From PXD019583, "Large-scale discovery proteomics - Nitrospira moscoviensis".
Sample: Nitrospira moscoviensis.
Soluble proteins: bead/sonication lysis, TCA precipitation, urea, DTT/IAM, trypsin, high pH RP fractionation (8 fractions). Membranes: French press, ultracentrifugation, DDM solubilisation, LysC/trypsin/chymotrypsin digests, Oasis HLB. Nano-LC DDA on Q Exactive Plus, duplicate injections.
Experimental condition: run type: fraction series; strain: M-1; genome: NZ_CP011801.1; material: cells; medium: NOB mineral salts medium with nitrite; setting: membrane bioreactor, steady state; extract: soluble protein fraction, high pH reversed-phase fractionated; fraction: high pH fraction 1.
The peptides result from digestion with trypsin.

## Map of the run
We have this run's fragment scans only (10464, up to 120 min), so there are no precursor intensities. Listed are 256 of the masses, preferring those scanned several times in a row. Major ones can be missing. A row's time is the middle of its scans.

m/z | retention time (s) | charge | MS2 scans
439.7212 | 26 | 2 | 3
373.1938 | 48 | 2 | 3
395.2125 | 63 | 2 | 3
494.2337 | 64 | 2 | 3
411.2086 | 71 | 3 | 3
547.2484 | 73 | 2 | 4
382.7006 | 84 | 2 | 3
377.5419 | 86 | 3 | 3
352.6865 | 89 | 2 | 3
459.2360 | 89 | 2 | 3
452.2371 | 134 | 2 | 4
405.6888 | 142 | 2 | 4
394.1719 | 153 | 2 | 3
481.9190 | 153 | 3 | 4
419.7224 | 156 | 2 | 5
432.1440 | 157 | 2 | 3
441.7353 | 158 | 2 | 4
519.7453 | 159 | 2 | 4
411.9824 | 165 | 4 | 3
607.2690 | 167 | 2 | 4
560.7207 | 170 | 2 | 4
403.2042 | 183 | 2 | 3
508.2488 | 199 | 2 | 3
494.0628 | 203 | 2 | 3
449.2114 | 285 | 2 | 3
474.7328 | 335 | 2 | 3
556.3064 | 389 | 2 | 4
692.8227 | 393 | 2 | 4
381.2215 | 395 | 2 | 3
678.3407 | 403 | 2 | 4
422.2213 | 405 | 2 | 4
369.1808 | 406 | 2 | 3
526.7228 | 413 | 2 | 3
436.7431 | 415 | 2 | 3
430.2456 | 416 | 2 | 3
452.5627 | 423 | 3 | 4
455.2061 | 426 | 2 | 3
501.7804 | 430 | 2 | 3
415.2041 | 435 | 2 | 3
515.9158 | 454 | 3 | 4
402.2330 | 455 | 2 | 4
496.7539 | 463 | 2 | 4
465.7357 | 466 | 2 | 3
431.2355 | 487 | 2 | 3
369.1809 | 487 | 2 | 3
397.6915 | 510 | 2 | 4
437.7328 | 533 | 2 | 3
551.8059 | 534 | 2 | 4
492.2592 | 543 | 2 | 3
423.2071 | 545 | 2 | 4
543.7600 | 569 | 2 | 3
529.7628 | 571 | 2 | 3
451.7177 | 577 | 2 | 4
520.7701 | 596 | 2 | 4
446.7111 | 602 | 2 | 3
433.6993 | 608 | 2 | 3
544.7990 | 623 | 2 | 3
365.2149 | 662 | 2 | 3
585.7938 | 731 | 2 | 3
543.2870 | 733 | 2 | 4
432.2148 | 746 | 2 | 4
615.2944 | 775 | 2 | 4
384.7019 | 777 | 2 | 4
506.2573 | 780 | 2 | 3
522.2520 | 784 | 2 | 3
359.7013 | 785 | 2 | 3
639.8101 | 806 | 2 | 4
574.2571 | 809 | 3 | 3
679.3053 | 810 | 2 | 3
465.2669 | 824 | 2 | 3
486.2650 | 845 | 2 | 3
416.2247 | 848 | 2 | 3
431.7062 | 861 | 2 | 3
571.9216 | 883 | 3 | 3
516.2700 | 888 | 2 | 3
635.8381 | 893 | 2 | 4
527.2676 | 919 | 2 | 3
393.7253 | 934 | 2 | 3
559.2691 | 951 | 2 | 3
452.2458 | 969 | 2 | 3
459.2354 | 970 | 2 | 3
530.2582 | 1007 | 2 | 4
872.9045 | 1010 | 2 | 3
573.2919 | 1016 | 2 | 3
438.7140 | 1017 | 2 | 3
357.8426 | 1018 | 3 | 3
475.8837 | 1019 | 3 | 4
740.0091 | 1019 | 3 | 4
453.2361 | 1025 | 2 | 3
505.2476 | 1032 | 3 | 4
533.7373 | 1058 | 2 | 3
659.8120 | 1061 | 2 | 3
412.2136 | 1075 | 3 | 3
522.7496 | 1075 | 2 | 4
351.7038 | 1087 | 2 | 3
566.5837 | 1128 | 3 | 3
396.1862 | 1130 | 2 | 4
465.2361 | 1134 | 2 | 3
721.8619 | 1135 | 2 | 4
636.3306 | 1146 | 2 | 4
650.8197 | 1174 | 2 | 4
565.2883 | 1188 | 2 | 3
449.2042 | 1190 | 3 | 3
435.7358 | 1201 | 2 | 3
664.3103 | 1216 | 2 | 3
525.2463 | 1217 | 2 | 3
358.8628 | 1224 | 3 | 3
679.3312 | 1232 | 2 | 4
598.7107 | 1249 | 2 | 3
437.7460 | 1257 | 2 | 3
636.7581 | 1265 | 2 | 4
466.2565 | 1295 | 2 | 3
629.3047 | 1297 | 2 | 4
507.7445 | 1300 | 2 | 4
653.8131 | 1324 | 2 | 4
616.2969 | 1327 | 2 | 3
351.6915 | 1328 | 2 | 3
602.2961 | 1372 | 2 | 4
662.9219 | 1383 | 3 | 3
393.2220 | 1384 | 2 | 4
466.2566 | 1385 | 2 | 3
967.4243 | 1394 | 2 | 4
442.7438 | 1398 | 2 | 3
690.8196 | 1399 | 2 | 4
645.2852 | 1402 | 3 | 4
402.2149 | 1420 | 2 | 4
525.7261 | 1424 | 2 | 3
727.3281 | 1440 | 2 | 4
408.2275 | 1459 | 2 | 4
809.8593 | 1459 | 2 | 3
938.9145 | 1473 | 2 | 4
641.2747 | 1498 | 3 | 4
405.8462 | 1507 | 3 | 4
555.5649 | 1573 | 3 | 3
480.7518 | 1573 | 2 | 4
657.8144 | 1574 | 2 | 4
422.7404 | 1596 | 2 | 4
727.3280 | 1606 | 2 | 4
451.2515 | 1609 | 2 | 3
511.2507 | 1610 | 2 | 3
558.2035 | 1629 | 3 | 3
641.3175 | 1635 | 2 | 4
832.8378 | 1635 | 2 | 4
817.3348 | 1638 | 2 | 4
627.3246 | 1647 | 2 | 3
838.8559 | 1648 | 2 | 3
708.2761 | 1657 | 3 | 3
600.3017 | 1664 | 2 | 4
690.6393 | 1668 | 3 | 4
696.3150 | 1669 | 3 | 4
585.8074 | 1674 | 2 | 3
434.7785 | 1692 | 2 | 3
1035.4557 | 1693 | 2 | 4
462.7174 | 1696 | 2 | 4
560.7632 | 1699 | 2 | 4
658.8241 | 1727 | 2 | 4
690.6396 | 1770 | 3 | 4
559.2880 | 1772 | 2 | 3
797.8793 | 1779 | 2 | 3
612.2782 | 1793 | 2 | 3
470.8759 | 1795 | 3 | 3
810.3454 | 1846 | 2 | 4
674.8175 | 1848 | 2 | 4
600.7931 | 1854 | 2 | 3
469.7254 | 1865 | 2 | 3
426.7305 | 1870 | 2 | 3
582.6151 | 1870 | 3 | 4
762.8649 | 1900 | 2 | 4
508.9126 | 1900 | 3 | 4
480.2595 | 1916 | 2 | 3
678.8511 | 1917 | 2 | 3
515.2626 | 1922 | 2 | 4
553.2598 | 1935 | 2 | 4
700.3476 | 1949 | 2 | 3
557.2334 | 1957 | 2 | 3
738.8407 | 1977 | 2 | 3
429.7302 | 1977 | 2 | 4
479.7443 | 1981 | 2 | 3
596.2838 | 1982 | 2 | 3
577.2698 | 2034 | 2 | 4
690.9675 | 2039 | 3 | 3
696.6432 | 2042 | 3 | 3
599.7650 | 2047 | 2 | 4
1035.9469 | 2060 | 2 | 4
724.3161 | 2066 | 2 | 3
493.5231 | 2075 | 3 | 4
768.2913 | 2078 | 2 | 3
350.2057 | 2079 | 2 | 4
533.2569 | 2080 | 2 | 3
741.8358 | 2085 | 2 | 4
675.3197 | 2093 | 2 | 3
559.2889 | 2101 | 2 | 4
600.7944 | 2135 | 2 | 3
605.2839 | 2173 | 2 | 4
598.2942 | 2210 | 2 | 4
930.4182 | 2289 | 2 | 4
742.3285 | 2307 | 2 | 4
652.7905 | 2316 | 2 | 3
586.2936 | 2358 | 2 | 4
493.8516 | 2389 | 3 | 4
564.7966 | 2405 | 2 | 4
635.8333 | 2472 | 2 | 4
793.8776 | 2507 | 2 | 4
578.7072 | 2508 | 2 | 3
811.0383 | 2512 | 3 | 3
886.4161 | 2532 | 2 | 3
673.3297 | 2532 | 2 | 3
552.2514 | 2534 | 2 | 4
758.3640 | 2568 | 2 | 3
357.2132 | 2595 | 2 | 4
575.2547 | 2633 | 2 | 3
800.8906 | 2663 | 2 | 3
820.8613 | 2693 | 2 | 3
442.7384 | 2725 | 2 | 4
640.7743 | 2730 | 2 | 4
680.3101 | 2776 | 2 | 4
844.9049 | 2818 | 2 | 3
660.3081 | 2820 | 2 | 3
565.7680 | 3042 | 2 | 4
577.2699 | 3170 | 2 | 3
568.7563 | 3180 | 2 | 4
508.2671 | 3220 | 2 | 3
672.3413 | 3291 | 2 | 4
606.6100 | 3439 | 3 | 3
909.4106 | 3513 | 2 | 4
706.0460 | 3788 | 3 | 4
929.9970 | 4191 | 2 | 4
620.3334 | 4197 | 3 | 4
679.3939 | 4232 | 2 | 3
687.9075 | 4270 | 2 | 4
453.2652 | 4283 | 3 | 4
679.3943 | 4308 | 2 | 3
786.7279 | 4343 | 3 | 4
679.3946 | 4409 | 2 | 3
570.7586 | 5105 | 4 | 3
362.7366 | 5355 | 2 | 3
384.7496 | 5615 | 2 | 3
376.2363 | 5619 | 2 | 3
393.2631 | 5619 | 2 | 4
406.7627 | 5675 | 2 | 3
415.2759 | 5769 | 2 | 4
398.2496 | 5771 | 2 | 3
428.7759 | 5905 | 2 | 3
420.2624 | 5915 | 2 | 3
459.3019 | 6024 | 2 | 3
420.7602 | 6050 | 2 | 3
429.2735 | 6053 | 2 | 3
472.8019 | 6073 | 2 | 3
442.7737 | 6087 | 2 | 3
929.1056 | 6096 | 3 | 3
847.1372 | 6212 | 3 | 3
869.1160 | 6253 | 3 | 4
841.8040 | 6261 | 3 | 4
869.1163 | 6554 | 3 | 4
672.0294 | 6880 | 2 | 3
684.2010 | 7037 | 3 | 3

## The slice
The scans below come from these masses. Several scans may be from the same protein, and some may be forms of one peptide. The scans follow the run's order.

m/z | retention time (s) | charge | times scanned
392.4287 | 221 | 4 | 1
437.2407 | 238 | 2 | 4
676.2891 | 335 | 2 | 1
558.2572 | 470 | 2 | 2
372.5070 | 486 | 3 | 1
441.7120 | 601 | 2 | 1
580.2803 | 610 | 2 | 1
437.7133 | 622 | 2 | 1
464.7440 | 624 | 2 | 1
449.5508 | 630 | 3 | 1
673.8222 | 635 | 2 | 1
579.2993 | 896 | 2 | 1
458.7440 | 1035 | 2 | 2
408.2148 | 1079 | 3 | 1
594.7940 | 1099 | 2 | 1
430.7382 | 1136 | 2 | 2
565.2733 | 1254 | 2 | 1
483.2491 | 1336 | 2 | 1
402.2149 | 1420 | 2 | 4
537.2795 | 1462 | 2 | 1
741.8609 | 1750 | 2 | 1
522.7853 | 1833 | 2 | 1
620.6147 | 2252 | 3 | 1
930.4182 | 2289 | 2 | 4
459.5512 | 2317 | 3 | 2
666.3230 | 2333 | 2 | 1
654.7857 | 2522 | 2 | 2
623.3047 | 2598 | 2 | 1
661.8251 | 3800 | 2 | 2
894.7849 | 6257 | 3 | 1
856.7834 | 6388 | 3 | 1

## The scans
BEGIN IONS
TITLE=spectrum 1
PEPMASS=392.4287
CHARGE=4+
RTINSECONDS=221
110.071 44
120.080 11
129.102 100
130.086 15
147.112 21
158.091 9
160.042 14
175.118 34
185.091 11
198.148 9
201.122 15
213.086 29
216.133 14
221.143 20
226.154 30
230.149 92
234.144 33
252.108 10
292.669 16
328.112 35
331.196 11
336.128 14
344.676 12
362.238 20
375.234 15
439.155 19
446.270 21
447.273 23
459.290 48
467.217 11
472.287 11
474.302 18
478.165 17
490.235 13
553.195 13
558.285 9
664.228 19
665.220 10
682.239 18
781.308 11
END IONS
Best candidate: VENHDADPDDPKSK
Assignment confidence: fairly high, 90%
Peak labels: [(129.102, "y1-H2O+"), (230.149, "y4++"), (459.290, "y4+"), (110.071, "immonium H"), (328.112, "int DPD"), (234.144, "y2+"), (147.112, "y1+"), (221.143, "y4-H2O++"), (362.238, "y3+"), (439.155, "int HDAD"), (130.086, "y1-NH3+"), (201.122, "a2+"), (216.133, "y2-H2O+"), (781.308, "b7+")]

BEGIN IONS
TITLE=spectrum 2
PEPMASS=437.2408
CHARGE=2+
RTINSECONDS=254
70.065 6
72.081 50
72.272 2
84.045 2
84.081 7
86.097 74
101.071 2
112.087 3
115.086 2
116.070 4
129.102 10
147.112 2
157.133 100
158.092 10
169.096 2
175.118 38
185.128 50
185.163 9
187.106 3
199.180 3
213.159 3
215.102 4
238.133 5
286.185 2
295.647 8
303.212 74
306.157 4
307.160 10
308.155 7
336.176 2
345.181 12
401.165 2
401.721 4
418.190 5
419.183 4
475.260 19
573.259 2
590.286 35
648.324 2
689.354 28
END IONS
Best candidate: ALVDGDKR
Assignment confidence: high, 99%
Peak labels: [(157.133, "a2+"), (86.097, "immonium L/I"), (303.212, "y2+"), (72.081, "immonium V"), (185.128, "b2+"), (175.118, "y1+"), (590.286, "y5+"), (689.354, "y6+"), (475.260, "y4+"), (345.181, "y6++"), (158.092, "y1-NH3+"), (185.163, "int LV-CO"), (295.647, "y5++"), (84.081, "immonium K-NH3"), (238.133, "y4++"), (215.102, "int VD"), (401.721, "y7++"), (213.159, "int LV"), (187.106, "int VD-CO"), (112.087, "immonium R-NH3"), (336.176, "y6-H2O++"), (286.185, "y2-NH3+"), (573.259, "y5-NH3+")]

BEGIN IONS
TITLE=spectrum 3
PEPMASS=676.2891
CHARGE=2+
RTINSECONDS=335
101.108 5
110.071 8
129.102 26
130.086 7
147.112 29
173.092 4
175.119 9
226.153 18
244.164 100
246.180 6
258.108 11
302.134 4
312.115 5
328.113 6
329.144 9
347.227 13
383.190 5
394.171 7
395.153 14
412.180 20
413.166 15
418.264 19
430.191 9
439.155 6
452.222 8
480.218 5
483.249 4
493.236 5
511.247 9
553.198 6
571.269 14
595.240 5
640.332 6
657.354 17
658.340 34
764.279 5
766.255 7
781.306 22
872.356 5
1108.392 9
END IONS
Relative to scan 1, the neutral mass is about 215.12 Da lighter. Shared peaks include scan 1's b7+ and y1+. Moved by the same mass: scan 1's y4+ to 244.164 (y2+ here).
Best candidate: VENHDADPDDPK
Assignment confidence: fairly high, 90%
Peak labels: [(244.164, "y2+"), (147.112, "y1+"), (129.102, "y1-H2O+"), (781.306, "b7+"), (226.153, "y2-H2O+"), (571.269, "y5+"), (452.222, "a4+"), (110.071, "immonium H"), (130.086, "y1-NH3+"), (439.155, "int HDAD"), (328.113, "int DPD"), (872.356, "y8+"), (480.218, "b4+"), (764.279, "b7-NH3+"), (101.108, "immonium K"), (595.240, "b5+")]

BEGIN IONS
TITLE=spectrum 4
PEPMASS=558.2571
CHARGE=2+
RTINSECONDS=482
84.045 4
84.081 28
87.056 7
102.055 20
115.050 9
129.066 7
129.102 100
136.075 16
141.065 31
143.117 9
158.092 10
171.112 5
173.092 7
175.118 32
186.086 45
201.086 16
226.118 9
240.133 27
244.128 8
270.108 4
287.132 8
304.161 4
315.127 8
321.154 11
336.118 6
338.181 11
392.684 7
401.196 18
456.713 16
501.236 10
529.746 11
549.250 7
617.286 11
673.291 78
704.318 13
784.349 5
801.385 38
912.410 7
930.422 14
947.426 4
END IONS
Best candidate: GGAEKDGYYR
Assignment confidence: high, 99%
Peak labels: [(673.291, "y5+"), (186.086, "b3+"), (801.385, "y6+"), (175.118, "y1+"), (84.081, "immonium K-NH3"), (102.055, "immonium E"), (401.196, "y6++"), (136.075, "immonium Y"), (201.086, "int AE"), (456.713, "y7-H2O++"), (930.422, "y7+"), (529.746, "y9++"), (338.181, "y2+"), (321.154, "y2-NH3+"), (158.092, "a3+"), (115.050, "b2+"), (287.132, "a4+"), (244.128, "int KD"), (315.127, "b4+"), (87.056, "a2+"), (912.410, "y7-H2O+"), (129.066, "int GA"), (173.092, "int AE-CO"), (392.684, "y6-NH3++"), (549.250, "precursor-H2O++"), (336.118, "int DGY"), (84.045, "immonium E-H2O")]

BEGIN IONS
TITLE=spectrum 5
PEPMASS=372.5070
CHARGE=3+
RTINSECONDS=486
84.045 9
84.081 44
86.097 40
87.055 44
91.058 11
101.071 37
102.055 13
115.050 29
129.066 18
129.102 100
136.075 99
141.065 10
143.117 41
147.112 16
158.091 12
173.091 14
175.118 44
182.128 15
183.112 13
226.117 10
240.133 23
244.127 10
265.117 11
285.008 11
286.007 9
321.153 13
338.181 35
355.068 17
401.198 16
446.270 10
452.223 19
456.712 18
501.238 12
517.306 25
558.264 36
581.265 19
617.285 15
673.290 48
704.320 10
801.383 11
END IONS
The same neutral mass as scan 4, in a different charge state and at about the same time. The peaks in common include that scan's b2+, y1+, y2+, y5+, y6+ and y6++.
Best candidate: GGAEKDGYYR
Assignment confidence: high, 99%
Peak labels: [(136.075, "immonium Y"), (673.290, "y5+"), (175.118, "y1+"), (87.055, "a2+"), (84.081, "immonium K-NH3"), (101.071, "int GA-CO"), (558.264, "y4+"), (338.181, "y2+"), (115.050, "b2+"), (456.712, "y7-H2O++"), (129.066, "int GA"), (401.198, "y6++"), (321.153, "y2-NH3+"), (102.055, "immonium E"), (501.238, "y3+"), (158.091, "a3+"), (801.383, "y6+"), (244.127, "int KD"), (84.045, "immonium E-H2O")]

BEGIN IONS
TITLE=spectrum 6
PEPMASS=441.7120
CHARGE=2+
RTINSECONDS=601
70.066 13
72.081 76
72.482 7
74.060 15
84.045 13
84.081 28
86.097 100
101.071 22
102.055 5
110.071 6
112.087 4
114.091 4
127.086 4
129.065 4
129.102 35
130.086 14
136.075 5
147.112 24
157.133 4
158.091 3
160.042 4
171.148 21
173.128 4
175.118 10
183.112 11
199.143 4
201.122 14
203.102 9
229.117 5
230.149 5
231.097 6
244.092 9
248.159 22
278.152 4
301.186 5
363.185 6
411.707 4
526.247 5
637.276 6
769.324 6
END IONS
Best candidate: LDQYDTK
Assignment confidence: high, 99%
Peak labels: [(86.097, "immonium L/I"), (129.102, "y1-H2O+"), (84.081, "immonium K-NH3"), (147.112, "y1+"), (248.159, "y2+"), (101.071, "immonium Q"), (74.060, "immonium T"), (201.122, "a2+"), (130.086, "y1-NH3+"), (84.045, "immonium Q-NH3"), (769.324, "y6+"), (363.185, "y3+"), (637.276, "y5-NH3+"), (136.075, "immonium Y"), (229.117, "b2+"), (230.149, "y2-H2O+"), (526.247, "y4+")]

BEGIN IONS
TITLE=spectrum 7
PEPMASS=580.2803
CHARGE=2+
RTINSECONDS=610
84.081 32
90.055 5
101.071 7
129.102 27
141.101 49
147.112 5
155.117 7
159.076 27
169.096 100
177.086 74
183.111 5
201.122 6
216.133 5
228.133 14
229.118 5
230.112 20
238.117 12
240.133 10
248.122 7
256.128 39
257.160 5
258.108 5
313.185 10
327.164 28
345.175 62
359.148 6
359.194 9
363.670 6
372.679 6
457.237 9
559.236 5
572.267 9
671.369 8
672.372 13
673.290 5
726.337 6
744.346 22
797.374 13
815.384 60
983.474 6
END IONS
Best candidate: KQEADTAAPASA
Assignment confidence: high, 99%
Peak labels: [(169.096, "int AP"), (177.086, "y2+"), (345.175, "y4+"), (815.384, "b8+"), (141.101, "int AP-CO"), (256.128, "int PAS"), (84.081, "immonium K-NH3"), (327.164, "y4-H2O+"), (159.076, "y2-H2O+"), (744.346, "b7+"), (230.112, "y3-H2O+"), (797.374, "b8-H2O+"), (238.117, "int PAS-H2O"), (240.133, "b2-NH3+"), (457.237, "b4+"), (572.267, "b5+"), (248.122, "y3+"), (101.071, "immonium Q"), (372.679, "b7++"), (983.474, "b10+"), (363.670, "b7-H2O++"), (726.337, "b7-H2O+"), (258.108, "int QE"), (257.160, "b2+"), (90.055, "y1+")]

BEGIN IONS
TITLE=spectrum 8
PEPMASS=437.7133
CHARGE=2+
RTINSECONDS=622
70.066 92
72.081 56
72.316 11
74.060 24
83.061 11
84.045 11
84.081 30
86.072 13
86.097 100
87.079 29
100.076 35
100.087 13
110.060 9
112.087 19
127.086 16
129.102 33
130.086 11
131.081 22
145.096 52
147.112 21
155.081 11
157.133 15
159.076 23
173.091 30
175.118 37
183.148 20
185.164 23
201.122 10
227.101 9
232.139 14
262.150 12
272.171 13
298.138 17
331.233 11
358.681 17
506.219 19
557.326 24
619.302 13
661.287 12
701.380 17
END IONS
Best candidate: SAPLDESR
Assignment confidence: high, 98%
Peak labels: [(86.097, "immonium L/I"), (70.066, "immonium P"), (175.118, "y1+"), (159.076, "b2+"), (131.081, "a2+"), (112.087, "immonium R-NH3"), (506.219, "y4+"), (358.681, "y6++"), (619.302, "y5+"), (262.150, "y2+"), (84.045, "immonium E-H2O")]

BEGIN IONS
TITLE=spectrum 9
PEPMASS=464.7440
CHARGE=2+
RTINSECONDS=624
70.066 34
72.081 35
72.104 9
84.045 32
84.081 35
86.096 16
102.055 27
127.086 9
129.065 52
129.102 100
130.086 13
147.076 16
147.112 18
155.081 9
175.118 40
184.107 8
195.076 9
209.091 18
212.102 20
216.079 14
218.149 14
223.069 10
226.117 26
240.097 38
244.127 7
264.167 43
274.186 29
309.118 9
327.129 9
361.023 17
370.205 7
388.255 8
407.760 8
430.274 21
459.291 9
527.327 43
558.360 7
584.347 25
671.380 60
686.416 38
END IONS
Best candidate: EQSGPGVVR
Assignment confidence: high, 99%
Peak labels: [(671.380, "y7+"), (527.327, "y5+"), (264.167, "y5++"), (175.118, "y1+"), (240.097, "b2-H2O+"), (72.081, "immonium V"), (70.066, "immonium P"), (84.045, "immonium E-H2O"), (274.186, "y2+"), (102.055, "a1+"), (584.347, "y6+"), (430.274, "y4+"), (212.102, "int GPG"), (155.081, "int GP"), (127.086, "int GP-CO"), (327.129, "b3-H2O+")]

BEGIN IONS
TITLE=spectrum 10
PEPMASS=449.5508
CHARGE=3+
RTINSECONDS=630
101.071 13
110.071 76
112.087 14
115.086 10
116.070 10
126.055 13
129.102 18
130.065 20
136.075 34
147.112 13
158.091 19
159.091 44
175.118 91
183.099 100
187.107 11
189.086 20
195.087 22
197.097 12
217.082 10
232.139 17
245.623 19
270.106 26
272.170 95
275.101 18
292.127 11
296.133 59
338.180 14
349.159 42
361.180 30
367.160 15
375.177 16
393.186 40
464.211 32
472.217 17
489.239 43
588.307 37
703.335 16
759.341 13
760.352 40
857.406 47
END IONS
Best candidate: HGTPPPGDVQGER
Assignment confidence: high, 99%
Peak labels: [(175.118, "y1+"), (110.071, "immonium H"), (296.133, "b3+"), (857.406, "y8+"), (489.239, "y4+"), (393.186, "b4+"), (760.352, "y7+"), (588.307, "y5+"), (464.211, "int PPPGD"), (361.180, "y3+"), (270.106, "int PGD"), (195.087, "b2+"), (158.091, "y1-NH3+"), (245.623, "b5++"), (472.217, "y4-NH3+"), (703.335, "y6+"), (375.177, "b4-H2O+"), (367.160, "int PPGD"), (112.087, "immonium R-NH3"), (759.341, "b8+"), (101.071, "immonium Q"), (197.097, "b4++")]

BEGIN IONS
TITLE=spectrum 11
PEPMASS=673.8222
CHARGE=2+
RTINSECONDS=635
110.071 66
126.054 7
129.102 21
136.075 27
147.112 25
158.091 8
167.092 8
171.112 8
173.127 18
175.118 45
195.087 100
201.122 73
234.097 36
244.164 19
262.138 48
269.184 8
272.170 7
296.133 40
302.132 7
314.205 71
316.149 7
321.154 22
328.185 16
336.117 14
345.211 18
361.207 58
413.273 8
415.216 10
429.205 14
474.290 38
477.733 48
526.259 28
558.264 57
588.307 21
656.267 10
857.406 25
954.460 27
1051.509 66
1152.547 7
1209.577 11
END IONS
Same neutral mass as scan 10, in a different charge state and at about the same time. Shared peaks include that scan's b2+, b3+, y1+, y5+ and y8+.
Best candidate: HGTPPPGDVQGER
Assignment confidence: high, 99%
Peak labels: [(195.087, "b2+"), (110.071, "immonium H"), (1051.509, "y10+"), (477.733, "y9++"), (175.118, "y1+"), (296.133, "b3+"), (526.259, "y10++"), (954.460, "y9+"), (857.406, "y8+"), (588.307, "y5+"), (429.205, "y8++"), (1209.577, "y12+"), (167.092, "a2+"), (158.091, "y1-NH3+"), (1152.547, "y11+")]

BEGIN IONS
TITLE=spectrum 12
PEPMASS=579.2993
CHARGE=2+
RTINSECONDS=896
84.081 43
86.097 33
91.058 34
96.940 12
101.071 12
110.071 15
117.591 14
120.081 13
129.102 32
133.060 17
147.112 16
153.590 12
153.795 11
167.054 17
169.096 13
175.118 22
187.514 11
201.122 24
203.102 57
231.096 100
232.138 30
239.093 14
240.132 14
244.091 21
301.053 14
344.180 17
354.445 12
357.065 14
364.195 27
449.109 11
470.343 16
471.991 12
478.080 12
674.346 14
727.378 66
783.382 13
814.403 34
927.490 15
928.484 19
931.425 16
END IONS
Best candidate: TELSPAQQQR
Assignment confidence: fairly high, 85%
Peak labels: [(231.096, "b2+"), (727.378, "y6+"), (203.102, "a2+"), (814.403, "y7+"), (86.097, "immonium L/I"), (364.195, "y6++"), (201.122, "int LS"), (175.118, "y1+"), (344.180, "b3+"), (927.490, "y8+"), (169.096, "int PA"), (101.071, "immonium Q")]

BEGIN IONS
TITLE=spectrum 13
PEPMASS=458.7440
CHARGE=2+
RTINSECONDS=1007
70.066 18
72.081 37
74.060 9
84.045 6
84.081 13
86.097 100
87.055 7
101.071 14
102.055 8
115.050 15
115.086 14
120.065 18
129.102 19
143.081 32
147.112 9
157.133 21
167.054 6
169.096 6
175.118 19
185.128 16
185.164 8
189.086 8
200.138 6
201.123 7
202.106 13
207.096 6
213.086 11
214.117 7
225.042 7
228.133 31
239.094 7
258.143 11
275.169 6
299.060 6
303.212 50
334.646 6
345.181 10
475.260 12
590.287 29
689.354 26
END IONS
Compared with scan 2, this peptide measures about 43.01 Da heavier. Recurring here: scan 2's y1+, y2+, y4+, y5+, y6+ and y6++. Shifted by that mass: that scan's b2+ to 228.133.
Best candidate: (+43.01)-ALVDGDKR
Assignment confidence: fairly high, 85%
Peak labels: [(86.097, "immonium L/I"), (303.212, "y2+"), (72.081, "immonium V"), (228.133, "b2+"), (590.287, "y5+"), (689.354, "y6+"), (175.118, "y1+"), (115.050, "b1+"), (84.081, "immonium K-NH3"), (475.260, "y4+"), (345.181, "y6++"), (87.055, "a1+"), (200.138, "a2+")]

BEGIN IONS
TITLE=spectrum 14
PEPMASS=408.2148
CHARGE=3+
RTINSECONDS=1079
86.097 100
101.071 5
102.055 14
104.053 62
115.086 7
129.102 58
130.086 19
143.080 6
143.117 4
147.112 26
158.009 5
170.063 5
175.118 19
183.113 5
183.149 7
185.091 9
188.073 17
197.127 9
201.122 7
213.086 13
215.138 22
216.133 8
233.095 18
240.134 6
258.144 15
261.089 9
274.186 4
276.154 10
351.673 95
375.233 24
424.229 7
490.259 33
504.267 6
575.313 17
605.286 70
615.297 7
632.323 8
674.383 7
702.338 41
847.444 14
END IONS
Best candidate: MEISKQEVEK via the M+2 peak
Assignment confidence: fairly high, 90%
Peak labels: [(86.097, "immonium L/I"), (104.053, "immonium M"), (129.102, "y1-H2O+"), (147.112, "y1+"), (130.086, "y1-NH3+"), (233.095, "a2+"), (258.144, "y2-H2O+"), (847.444, "y7+"), (102.055, "immonium E"), (276.154, "y2+"), (261.089, "b2+"), (632.323, "y5+"), (424.229, "y7++"), (615.297, "y5-NH3+"), (504.267, "y4+"), (101.071, "immonium Q")]

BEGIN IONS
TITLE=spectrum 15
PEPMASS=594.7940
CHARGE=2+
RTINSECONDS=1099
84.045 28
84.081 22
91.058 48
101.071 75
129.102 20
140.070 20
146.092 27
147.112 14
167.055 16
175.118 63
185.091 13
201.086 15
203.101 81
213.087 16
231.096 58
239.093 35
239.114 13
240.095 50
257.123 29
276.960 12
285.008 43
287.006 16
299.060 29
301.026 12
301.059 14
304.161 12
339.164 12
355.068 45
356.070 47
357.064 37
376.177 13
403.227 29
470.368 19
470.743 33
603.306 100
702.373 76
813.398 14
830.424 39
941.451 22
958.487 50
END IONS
Best candidate: TEQQVAEVER
Assignment confidence: high, 99%
Peak labels: [(603.306, "y5+"), (203.101, "a2+"), (702.373, "y6+"), (101.071, "immonium Q"), (175.118, "y1+"), (231.096, "b2+"), (958.487, "y8+"), (830.424, "y7+"), (470.743, "y8-H2O++"), (403.227, "y3+"), (257.123, "int QQ"), (84.045, "immonium E-H2O"), (213.087, "b2-H2O+"), (201.086, "int AE"), (813.398, "y7-NH3+"), (304.161, "y2+")]

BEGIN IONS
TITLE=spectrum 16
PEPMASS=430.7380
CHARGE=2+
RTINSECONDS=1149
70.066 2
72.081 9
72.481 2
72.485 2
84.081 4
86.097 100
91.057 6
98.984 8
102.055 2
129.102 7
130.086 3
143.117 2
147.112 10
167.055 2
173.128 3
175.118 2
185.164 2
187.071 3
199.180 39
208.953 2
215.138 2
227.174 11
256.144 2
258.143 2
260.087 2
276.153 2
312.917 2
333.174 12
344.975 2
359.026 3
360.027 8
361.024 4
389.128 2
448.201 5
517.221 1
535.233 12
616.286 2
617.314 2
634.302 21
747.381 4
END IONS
Best candidate: LLVSDGEK
Assignment confidence: high, 99%
Peak labels: [(86.097, "immonium L/I"), (199.180, "a2+"), (634.302, "y6+"), (535.233, "y5+"), (333.174, "y3+"), (227.174, "b2+"), (147.112, "y1+"), (72.081, "immonium V"), (129.102, "y1-H2O+"), (448.201, "y4+"), (84.081, "immonium K-NH3"), (747.381, "y7+"), (187.071, "int GE"), (130.086, "y1-NH3+"), (389.128, "int SDGE"), (276.153, "y2+"), (260.087, "int SDG"), (102.055, "immonium E"), (616.286, "y6-H2O+"), (258.143, "y2-H2O+"), (517.221, "y5-H2O+")]

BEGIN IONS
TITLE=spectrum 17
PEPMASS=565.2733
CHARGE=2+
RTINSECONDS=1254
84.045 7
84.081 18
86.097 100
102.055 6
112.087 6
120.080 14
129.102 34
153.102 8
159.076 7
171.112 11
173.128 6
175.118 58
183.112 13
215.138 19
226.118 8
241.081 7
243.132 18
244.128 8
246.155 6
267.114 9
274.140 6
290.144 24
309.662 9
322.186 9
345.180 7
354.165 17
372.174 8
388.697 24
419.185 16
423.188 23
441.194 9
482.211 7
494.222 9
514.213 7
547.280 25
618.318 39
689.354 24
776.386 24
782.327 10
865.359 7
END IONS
Best candidate: (-17.03)-QELSAAKEDR
Assignment confidence: high, 99%
Peak labels: [(86.097, "immonium L/I"), (175.118, "y1+"), (618.318, "y5+"), (547.280, "y4+"), (776.386, "y7+"), (689.354, "y6+"), (290.144, "y2+"), (388.697, "y7++"), (423.188, "b4-H2O+"), (215.138, "int EL-CO"), (243.132, "int EL"), (84.081, "immonium K-NH3"), (354.165, "b3+"), (419.185, "y3+"), (494.222, "b5-H2O+"), (441.194, "b4+"), (309.662, "y5++"), (345.180, "y6++"), (84.045, "a1+"), (241.081, "b2+"), (159.076, "int SA"), (112.087, "immonium R-NH3"), (102.055, "immonium E")]

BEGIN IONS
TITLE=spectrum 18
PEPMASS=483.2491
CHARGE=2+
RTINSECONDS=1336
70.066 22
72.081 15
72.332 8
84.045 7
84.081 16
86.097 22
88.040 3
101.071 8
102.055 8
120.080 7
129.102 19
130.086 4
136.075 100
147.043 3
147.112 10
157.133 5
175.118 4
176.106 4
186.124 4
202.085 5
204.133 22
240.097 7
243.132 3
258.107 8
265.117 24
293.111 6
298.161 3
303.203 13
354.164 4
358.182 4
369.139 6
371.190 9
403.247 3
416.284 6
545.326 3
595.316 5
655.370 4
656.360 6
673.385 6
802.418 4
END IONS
Best candidate: YEQELVGK
Assignment confidence: high, 99%
Peak labels: [(136.075, "immonium Y"), (265.117, "a2+"), (204.133, "y2+"), (86.097, "immonium L/I"), (129.102, "y1-H2O+"), (84.081, "immonium K-NH3"), (72.081, "immonium V"), (303.203, "y3+"), (147.112, "y1+"), (371.190, "int QEL"), (102.055, "immonium E"), (258.107, "int EQ"), (101.071, "immonium Q"), (240.097, "int EQ-H2O"), (84.045, "immonium E-H2O"), (293.111, "b2+"), (673.385, "y6+"), (416.284, "y4+"), (656.360, "y6-NH3+"), (186.124, "y2-H2O+"), (655.370, "y6-H2O+"), (130.086, "y1-NH3+"), (243.132, "int EL"), (545.326, "y5+")]

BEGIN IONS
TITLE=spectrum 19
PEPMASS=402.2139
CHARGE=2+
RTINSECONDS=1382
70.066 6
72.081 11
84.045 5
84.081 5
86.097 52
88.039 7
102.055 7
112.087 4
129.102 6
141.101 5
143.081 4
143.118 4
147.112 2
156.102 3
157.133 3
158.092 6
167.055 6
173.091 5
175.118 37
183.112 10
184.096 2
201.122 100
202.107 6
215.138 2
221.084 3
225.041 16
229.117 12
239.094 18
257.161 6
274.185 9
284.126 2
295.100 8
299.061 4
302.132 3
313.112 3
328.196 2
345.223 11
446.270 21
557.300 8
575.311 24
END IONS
Best candidate: DLETAVR
Assignment confidence: fairly high, 90%
Peak labels: [(201.122, "a2+"), (86.097, "immonium L/I"), (175.118, "y1+"), (575.311, "y5+"), (446.270, "y4+"), (229.117, "b2+"), (345.223, "y3+"), (72.081, "immonium V"), (274.185, "y2+"), (557.300, "y5-H2O+"), (88.039, "a1+"), (102.055, "immonium E"), (158.092, "y1-NH3+"), (257.161, "y2-NH3+"), (84.045, "immonium E-H2O"), (173.091, "int TA"), (112.087, "immonium R-NH3"), (302.132, "int ETA"), (328.196, "y3-NH3+")]

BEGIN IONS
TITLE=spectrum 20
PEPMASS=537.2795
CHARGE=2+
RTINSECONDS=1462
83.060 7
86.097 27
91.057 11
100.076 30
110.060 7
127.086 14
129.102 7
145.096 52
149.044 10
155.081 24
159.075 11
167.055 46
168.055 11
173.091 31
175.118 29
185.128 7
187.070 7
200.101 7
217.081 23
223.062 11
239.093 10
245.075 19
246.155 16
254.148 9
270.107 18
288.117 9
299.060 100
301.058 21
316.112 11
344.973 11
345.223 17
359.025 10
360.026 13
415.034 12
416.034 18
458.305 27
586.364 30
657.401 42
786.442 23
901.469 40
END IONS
Best candidate: ATDEAQLVAR
Assignment confidence: high, 99%
Peak labels: [(145.096, "a2+"), (657.401, "y6+"), (901.469, "y8+"), (173.091, "b2+"), (586.364, "y5+"), (175.118, "y1+"), (86.097, "immonium L/I"), (458.305, "y4+"), (155.081, "b2-H2O+"), (786.442, "y7+"), (217.081, "int TD"), (245.075, "int DE"), (270.107, "b3-H2O+"), (345.223, "y3+"), (246.155, "y2+"), (316.112, "int DEA"), (288.117, "b3+"), (200.101, "int AQ")]

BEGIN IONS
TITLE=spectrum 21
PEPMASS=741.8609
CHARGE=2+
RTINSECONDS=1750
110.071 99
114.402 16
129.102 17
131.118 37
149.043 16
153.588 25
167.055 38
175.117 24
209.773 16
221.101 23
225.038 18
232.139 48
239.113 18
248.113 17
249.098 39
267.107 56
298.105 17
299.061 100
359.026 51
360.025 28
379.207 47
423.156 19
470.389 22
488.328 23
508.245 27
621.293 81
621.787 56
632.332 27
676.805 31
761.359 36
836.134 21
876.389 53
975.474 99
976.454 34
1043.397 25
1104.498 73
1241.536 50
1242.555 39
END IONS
Best candidate: IQHEVDETLGEGR
Assignment confidence: high, 99%
Peak labels: [(975.474, "y9+"), (110.071, "immonium H"), (621.293, "y11++"), (1104.498, "y10+"), (267.107, "int HE"), (876.389, "y8+"), (232.139, "y2+"), (379.207, "b3+"), (249.098, "int HE-H2O"), (761.359, "y7+"), (676.805, "y12-NH3++"), (508.245, "b4+"), (632.332, "y6+"), (175.117, "y1+"), (239.113, "int HE-CO")]

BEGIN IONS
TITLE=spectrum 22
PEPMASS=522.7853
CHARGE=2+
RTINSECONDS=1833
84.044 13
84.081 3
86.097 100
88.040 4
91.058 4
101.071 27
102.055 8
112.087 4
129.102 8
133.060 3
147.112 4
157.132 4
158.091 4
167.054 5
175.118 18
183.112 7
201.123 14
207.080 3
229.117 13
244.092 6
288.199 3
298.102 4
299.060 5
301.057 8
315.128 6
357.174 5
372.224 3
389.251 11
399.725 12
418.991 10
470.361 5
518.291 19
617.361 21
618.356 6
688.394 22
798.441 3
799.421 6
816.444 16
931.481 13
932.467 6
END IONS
Best candidate: IDQAVETLR
Assignment confidence: high, 99%
Peak labels: [(86.097, "immonium L/I"), (101.071, "immonium Q"), (688.394, "y6+"), (617.361, "y5+"), (518.291, "y4+"), (175.118, "y1+"), (816.444, "y7+"), (201.123, "a2+"), (84.044, "immonium E-H2O"), (931.481, "y8+"), (229.117, "b2+"), (399.725, "y7-H2O++"), (389.251, "y3+"), (102.055, "immonium E"), (799.421, "y7-NH3+"), (244.092, "int DQ"), (315.128, "int DQA"), (357.174, "b3+"), (158.091, "y1-NH3+"), (88.040, "immonium D"), (112.087, "immonium R-NH3"), (288.199, "y2+"), (798.441, "y7-H2O+"), (372.224, "y3-NH3+")]

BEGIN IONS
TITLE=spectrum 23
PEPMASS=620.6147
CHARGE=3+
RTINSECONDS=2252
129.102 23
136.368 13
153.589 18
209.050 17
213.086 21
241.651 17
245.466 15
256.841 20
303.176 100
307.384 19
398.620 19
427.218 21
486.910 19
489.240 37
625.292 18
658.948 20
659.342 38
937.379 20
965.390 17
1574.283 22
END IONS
Best candidate: PDTLNTNDQSDGLADQR
Assignment confidence: fairly high, 90%
Peak labels: [(303.176, "y2+"), (659.342, "y6+"), (489.240, "y4+"), (213.086, "b2+"), (427.218, "b4+")]

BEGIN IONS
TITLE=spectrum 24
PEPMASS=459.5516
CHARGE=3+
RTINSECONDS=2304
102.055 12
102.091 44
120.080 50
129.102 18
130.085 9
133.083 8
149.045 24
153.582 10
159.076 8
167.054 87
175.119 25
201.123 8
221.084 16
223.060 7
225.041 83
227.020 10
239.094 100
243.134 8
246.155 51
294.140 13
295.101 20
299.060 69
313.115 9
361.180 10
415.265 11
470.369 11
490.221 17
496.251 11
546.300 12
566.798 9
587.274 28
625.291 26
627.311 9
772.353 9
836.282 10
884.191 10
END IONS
Best candidate: EDLREFPEDAR
Assignment confidence: high, 98%
Peak labels: [(246.155, "y2+"), (120.080, "immonium F"), (587.274, "y5+"), (625.291, "b5-H2O+"), (175.119, "y1+"), (490.221, "y4+"), (294.140, "y5++"), (546.300, "int LREF"), (102.055, "a1+"), (496.251, "b4-H2O+"), (361.180, "y3+"), (772.353, "b6-H2O+"), (566.798, "y9++")]

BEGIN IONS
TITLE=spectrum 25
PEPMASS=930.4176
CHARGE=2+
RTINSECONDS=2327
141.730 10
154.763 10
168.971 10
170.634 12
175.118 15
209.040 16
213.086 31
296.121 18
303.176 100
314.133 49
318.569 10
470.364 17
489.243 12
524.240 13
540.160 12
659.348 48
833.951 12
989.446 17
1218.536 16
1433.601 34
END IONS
The same neutral mass as scan 23, in a different charge state. Recurring here: scan 23's b2+, y2+, y4+ and y6+.
Best candidate: PDTLNTNDQSDGLADQR
Assignment confidence: high, 99%
Peak labels: [(303.176, "y2+"), (314.133, "b3+"), (659.348, "y6+"), (1433.601, "y13+"), (213.086, "b2+"), (296.121, "b3-H2O+"), (989.446, "y9+"), (1218.536, "y11+"), (175.118, "y1+"), (524.240, "b5-NH3+"), (489.243, "y4+")]

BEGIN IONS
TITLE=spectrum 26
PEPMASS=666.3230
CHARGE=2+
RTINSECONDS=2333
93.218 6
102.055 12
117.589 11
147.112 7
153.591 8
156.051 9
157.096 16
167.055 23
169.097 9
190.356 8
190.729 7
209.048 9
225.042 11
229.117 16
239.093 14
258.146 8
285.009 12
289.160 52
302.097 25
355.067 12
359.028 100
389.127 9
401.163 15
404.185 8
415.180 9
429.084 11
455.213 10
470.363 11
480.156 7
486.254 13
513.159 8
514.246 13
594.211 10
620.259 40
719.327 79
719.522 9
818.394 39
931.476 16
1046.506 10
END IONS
Best candidate: VGEDLVVSEDNR
Assignment confidence: high, 99%
Peak labels: [(719.327, "y6+"), (289.160, "y2+"), (620.259, "y5+"), (818.394, "y7+"), (302.097, "int GED"), (157.096, "b2+"), (931.476, "y8+"), (229.117, "int DL"), (401.163, "b4+"), (514.246, "b5+"), (486.254, "a5+"), (102.055, "immonium E"), (1046.506, "y9+"), (415.180, "int GEDL"), (258.146, "a3+"), (404.185, "y3+")]

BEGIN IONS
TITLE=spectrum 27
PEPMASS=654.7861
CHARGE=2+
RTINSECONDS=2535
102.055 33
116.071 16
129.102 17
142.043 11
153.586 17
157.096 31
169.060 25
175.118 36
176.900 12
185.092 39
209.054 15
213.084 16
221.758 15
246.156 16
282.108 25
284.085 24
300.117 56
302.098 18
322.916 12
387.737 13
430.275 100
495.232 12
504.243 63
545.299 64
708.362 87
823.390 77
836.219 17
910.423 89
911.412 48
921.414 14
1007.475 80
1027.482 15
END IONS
Best candidate: EGDPSDYDALAR
Assignment confidence: high, 99%
Peak labels: [(430.275, "y4+"), (910.423, "y8+"), (708.362, "y6+"), (1007.475, "y9+"), (823.390, "y7+"), (545.299, "y5+"), (504.243, "y9++"), (300.117, "int DPS"), (185.092, "int PS"), (175.118, "y1+"), (102.055, "a1+"), (157.096, "int PS-CO"), (282.108, "int DPS-H2O"), (169.060, "b2-H2O+"), (284.085, "b3-H2O+"), (302.098, "b3+"), (213.084, "int DP"), (246.156, "y2+"), (495.232, "y9-H2O++")]

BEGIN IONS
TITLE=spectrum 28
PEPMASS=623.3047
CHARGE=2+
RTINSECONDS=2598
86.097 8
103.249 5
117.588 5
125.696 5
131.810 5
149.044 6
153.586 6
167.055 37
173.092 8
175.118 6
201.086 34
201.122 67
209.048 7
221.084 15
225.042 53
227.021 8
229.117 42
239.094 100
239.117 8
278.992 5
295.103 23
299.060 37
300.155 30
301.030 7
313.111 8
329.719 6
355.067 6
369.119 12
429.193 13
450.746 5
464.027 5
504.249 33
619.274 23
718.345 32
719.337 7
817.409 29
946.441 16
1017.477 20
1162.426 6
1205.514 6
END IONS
Best candidate: DIAEVVDSQNR
Assignment confidence: high, 99%
Peak labels: [(201.122, "a2+"), (229.117, "b2+"), (201.086, "int AE"), (504.249, "y4+"), (718.345, "y6+"), (300.155, "b3+"), (817.409, "y7+"), (619.274, "y5+"), (1017.477, "y9+"), (946.441, "y8+"), (429.193, "b4+"), (173.092, "int AE-CO"), (86.097, "immonium L/I"), (175.118, "y1+")]

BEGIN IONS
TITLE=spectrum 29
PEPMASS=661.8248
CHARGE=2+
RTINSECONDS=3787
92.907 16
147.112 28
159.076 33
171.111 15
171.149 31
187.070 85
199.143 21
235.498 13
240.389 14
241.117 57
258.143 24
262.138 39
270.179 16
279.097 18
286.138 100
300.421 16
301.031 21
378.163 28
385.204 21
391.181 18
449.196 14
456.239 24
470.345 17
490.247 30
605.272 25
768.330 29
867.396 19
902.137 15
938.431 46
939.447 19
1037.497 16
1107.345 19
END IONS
Best candidate: N(+0.98)AVVAVYDVEDK
Assignment confidence: high, 98%
Peak labels: [(286.138, "b3+"), (187.070, "b2+"), (938.431, "y8+"), (262.138, "y2+"), (159.076, "a2+"), (171.149, "int VV-CO"), (490.247, "y4+"), (768.330, "y6+"), (378.163, "int VYD"), (147.112, "y1+"), (605.272, "y5+"), (456.239, "b5+"), (258.143, "a3+"), (199.143, "int VV"), (385.204, "b4+"), (867.396, "y7+"), (279.097, "int YD"), (391.181, "y3+"), (1037.497, "y9+"), (270.179, "int AVV"), (171.111, "int AV"), (449.196, "int AVYD")]

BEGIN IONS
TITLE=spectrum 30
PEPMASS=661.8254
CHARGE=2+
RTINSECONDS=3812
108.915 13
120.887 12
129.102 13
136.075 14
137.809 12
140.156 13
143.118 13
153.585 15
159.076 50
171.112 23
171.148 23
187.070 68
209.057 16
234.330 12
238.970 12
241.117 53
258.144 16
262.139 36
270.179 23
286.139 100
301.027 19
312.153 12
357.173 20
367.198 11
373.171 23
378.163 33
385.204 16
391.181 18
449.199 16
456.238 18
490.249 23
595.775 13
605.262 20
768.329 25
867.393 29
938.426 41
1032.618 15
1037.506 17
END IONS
Same precursor as scan 29 and at about the same time. The peaks in common include scan 29's y2+, y3+, y4+, y5+, y6+, y7+, y8+ and y9+.
Best candidate: N(+0.98)AVVAVYDVEDK
Assignment confidence: high, 98%
Peak labels: [(286.139, "b3+"), (187.070, "b2+"), (159.076, "a2+"), (938.426, "y8+"), (262.139, "y2+"), (378.163, "int VYD"), (867.393, "y7+"), (768.329, "y6+"), (490.249, "y4+"), (373.171, "y3-H2O+"), (270.179, "int AVV"), (171.112, "int AV"), (605.262, "y5+"), (456.238, "b5+"), (391.181, "y3+"), (1037.506, "y9+"), (258.144, "a3+"), (385.204, "b4+"), (449.199, "int AVYD"), (136.075, "immonium Y"), (143.118, "int AV-CO"), (129.102, "y1-H2O+"), (367.198, "b4-H2O+")]

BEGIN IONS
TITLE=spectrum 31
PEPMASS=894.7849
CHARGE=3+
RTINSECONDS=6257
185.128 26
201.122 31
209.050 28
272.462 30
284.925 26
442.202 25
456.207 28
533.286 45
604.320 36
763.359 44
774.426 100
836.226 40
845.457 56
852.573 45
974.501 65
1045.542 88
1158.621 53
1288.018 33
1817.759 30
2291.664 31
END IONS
Best candidate: TVSANLGMSYSISNVLAEAGLANIMR
Assignment confidence: fairly high, 90%
Peak labels: [(774.426, "y7+"), (1045.542, "y10+"), (974.501, "y9+"), (845.457, "y8+"), (1158.621, "y11+"), (533.286, "y4+"), (604.320, "y5+"), (201.122, "b2+"), (456.207, "b5-NH3+"), (185.128, "int LA")]

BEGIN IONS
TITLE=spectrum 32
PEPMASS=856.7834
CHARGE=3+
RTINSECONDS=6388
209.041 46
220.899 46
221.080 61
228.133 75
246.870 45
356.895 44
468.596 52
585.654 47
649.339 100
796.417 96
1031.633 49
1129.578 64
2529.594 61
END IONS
Best candidate: LNLIGVDIGGATTDVFSVFGGVFNR
Assignment confidence: low, 60%
Peak labels: [(649.339, "y6+"), (796.417, "y7+"), (228.133, "b2+"), (1129.578, "y10+")]

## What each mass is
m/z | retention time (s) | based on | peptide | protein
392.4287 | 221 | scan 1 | VENHDADPDDPKSK | Rhamnogalacturonan lyase domain-containing protein (A0A0K2GHF5)
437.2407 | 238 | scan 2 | ALVDGDKR | Rhamnogalacturonan lyase domain-containing protein (A0A0K2GHF5)
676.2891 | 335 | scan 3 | VENHDADPDDPK | Rhamnogalacturonan lyase domain-containing protein (A0A0K2GHF5)
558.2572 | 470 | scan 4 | GGAEKDGYYR | Rhamnogalacturonan lyase domain-containing protein (A0A0K2GHF5)
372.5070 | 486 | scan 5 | GGAEKDGYYR | Rhamnogalacturonan lyase domain-containing protein (A0A0K2GHF5)
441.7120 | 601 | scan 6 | LDQYDTK | gatC
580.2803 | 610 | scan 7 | KQEADTAAPASA | rplI
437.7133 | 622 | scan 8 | SAPLDESR | rpoE
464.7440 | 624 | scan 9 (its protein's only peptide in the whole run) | EQSGPGVVR | 2-dehydropantoate 2-reductase (A0A0K2GDD7) (rests on one peptide)
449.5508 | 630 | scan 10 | HGTPPPGDVQGER | DHHA1 domain-containing protein (A0A0K2GI92)
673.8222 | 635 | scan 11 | HGTPPPGDVQGER | DHHA1 domain-containing protein (A0A0K2GI92)
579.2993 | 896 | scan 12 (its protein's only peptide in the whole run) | TELSPAQQQR | Heme chaperone HemW (A0A0K2GCV7) (rests on one peptide)
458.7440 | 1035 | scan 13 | (+43.01)-ALVDGDKR | Rhamnogalacturonan lyase domain-containing protein (A0A0K2GHF5)
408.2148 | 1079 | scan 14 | MEISKQEVEK via the M+2 peak | gatC
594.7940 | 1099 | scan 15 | TEQQVAEVER | acrB
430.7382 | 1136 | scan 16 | LLVSDGEK | gatC
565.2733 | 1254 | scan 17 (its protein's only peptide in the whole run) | (-17.03)-QELSAAKEDR | Uncharacterized protein (A0A0K2GC11) (rests on one peptide)
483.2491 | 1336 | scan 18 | YEQELVGK | DHHA1 domain-containing protein (A0A0K2GI92)
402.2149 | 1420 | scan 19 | DLETAVR | glnB
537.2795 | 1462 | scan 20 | ATDEAQLVAR | rpoE
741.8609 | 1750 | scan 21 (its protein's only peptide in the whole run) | IQHEVDETLGEGR | Putative Cytochrome P450 (A0A0K2G7L5) (rests on one peptide)
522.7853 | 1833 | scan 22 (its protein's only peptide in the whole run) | IDQAVETLR | Nuclear transport factor 2 family protein (A0A0K2GIX1) (rests on one peptide)
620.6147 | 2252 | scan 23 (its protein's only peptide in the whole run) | PDTLNTNDQSDGLADQR | HTH luxR-type domain-containing protein (A0A0K2GFT1) (rests on one peptide)
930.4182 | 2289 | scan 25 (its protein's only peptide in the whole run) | PDTLNTNDQSDGLADQR | HTH luxR-type domain-containing protein (A0A0K2GFT1) (rests on one peptide)
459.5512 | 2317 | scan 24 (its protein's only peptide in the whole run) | EDLREFPEDAR | Phage-related protein (A0A0K2GIH4) (rests on one peptide)
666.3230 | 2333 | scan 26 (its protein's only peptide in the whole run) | VGEDLVVSEDNR | YncE family protein (A0A0K2GCH2) (rests on one peptide)
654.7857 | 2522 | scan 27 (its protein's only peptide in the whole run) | EGDPSDYDALAR | zwf2 (rests on one peptide)
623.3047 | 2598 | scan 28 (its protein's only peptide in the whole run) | DIAEVVDSQNR | phnW (rests on one peptide)
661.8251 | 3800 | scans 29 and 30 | N(+0.98)AVVAVYDVEDK | Rhamnogalacturonan lyase domain-containing protein (A0A0K2GHF5)
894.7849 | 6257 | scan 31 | TVSANLGMSYSISNVLAEAGLANIMR | Methylaspartate mutase (A0A0K2GFF6)
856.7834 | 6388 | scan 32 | LNLIGVDIGGATTDVFSVFGGVFNR (uncertain) | Methylaspartate mutase (A0A0K2GFF6), if the peptide is right

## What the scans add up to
- Scans 1, 2, 3, 4, 5, 13, 29 and 30: 5 peptides of Rhamnogalacturonan lyase domain-containing protein (NITMOv2_3655, A0A0K2GHF5). These scans cover residues 63-70, 85-96, 129-142 and 182-191 of its 265 residues.
- Scans 6, 14 and 16: 3 peptides of Aspartyl/glutamyl-tRNA(Asn/Gln) amidotransferase subunit C (gatC, A0A0K2GFV1). These scans cover residues 1-10, 17-24 and 41-47 of its 95 residues.
- Scans 8 and 20: 2 peptides of RNA polymerase sigma factor (rpoE, A0A0K2GA48). These scans cover residues 2-19 of its 200 residues.
- Scans 10, 11 and 18: 2 peptides of DHHA1 domain-containing protein (NITMOv2_4288, A0A0K2GI92). These scans cover residues 48-60 and 178-185 of its 291 residues.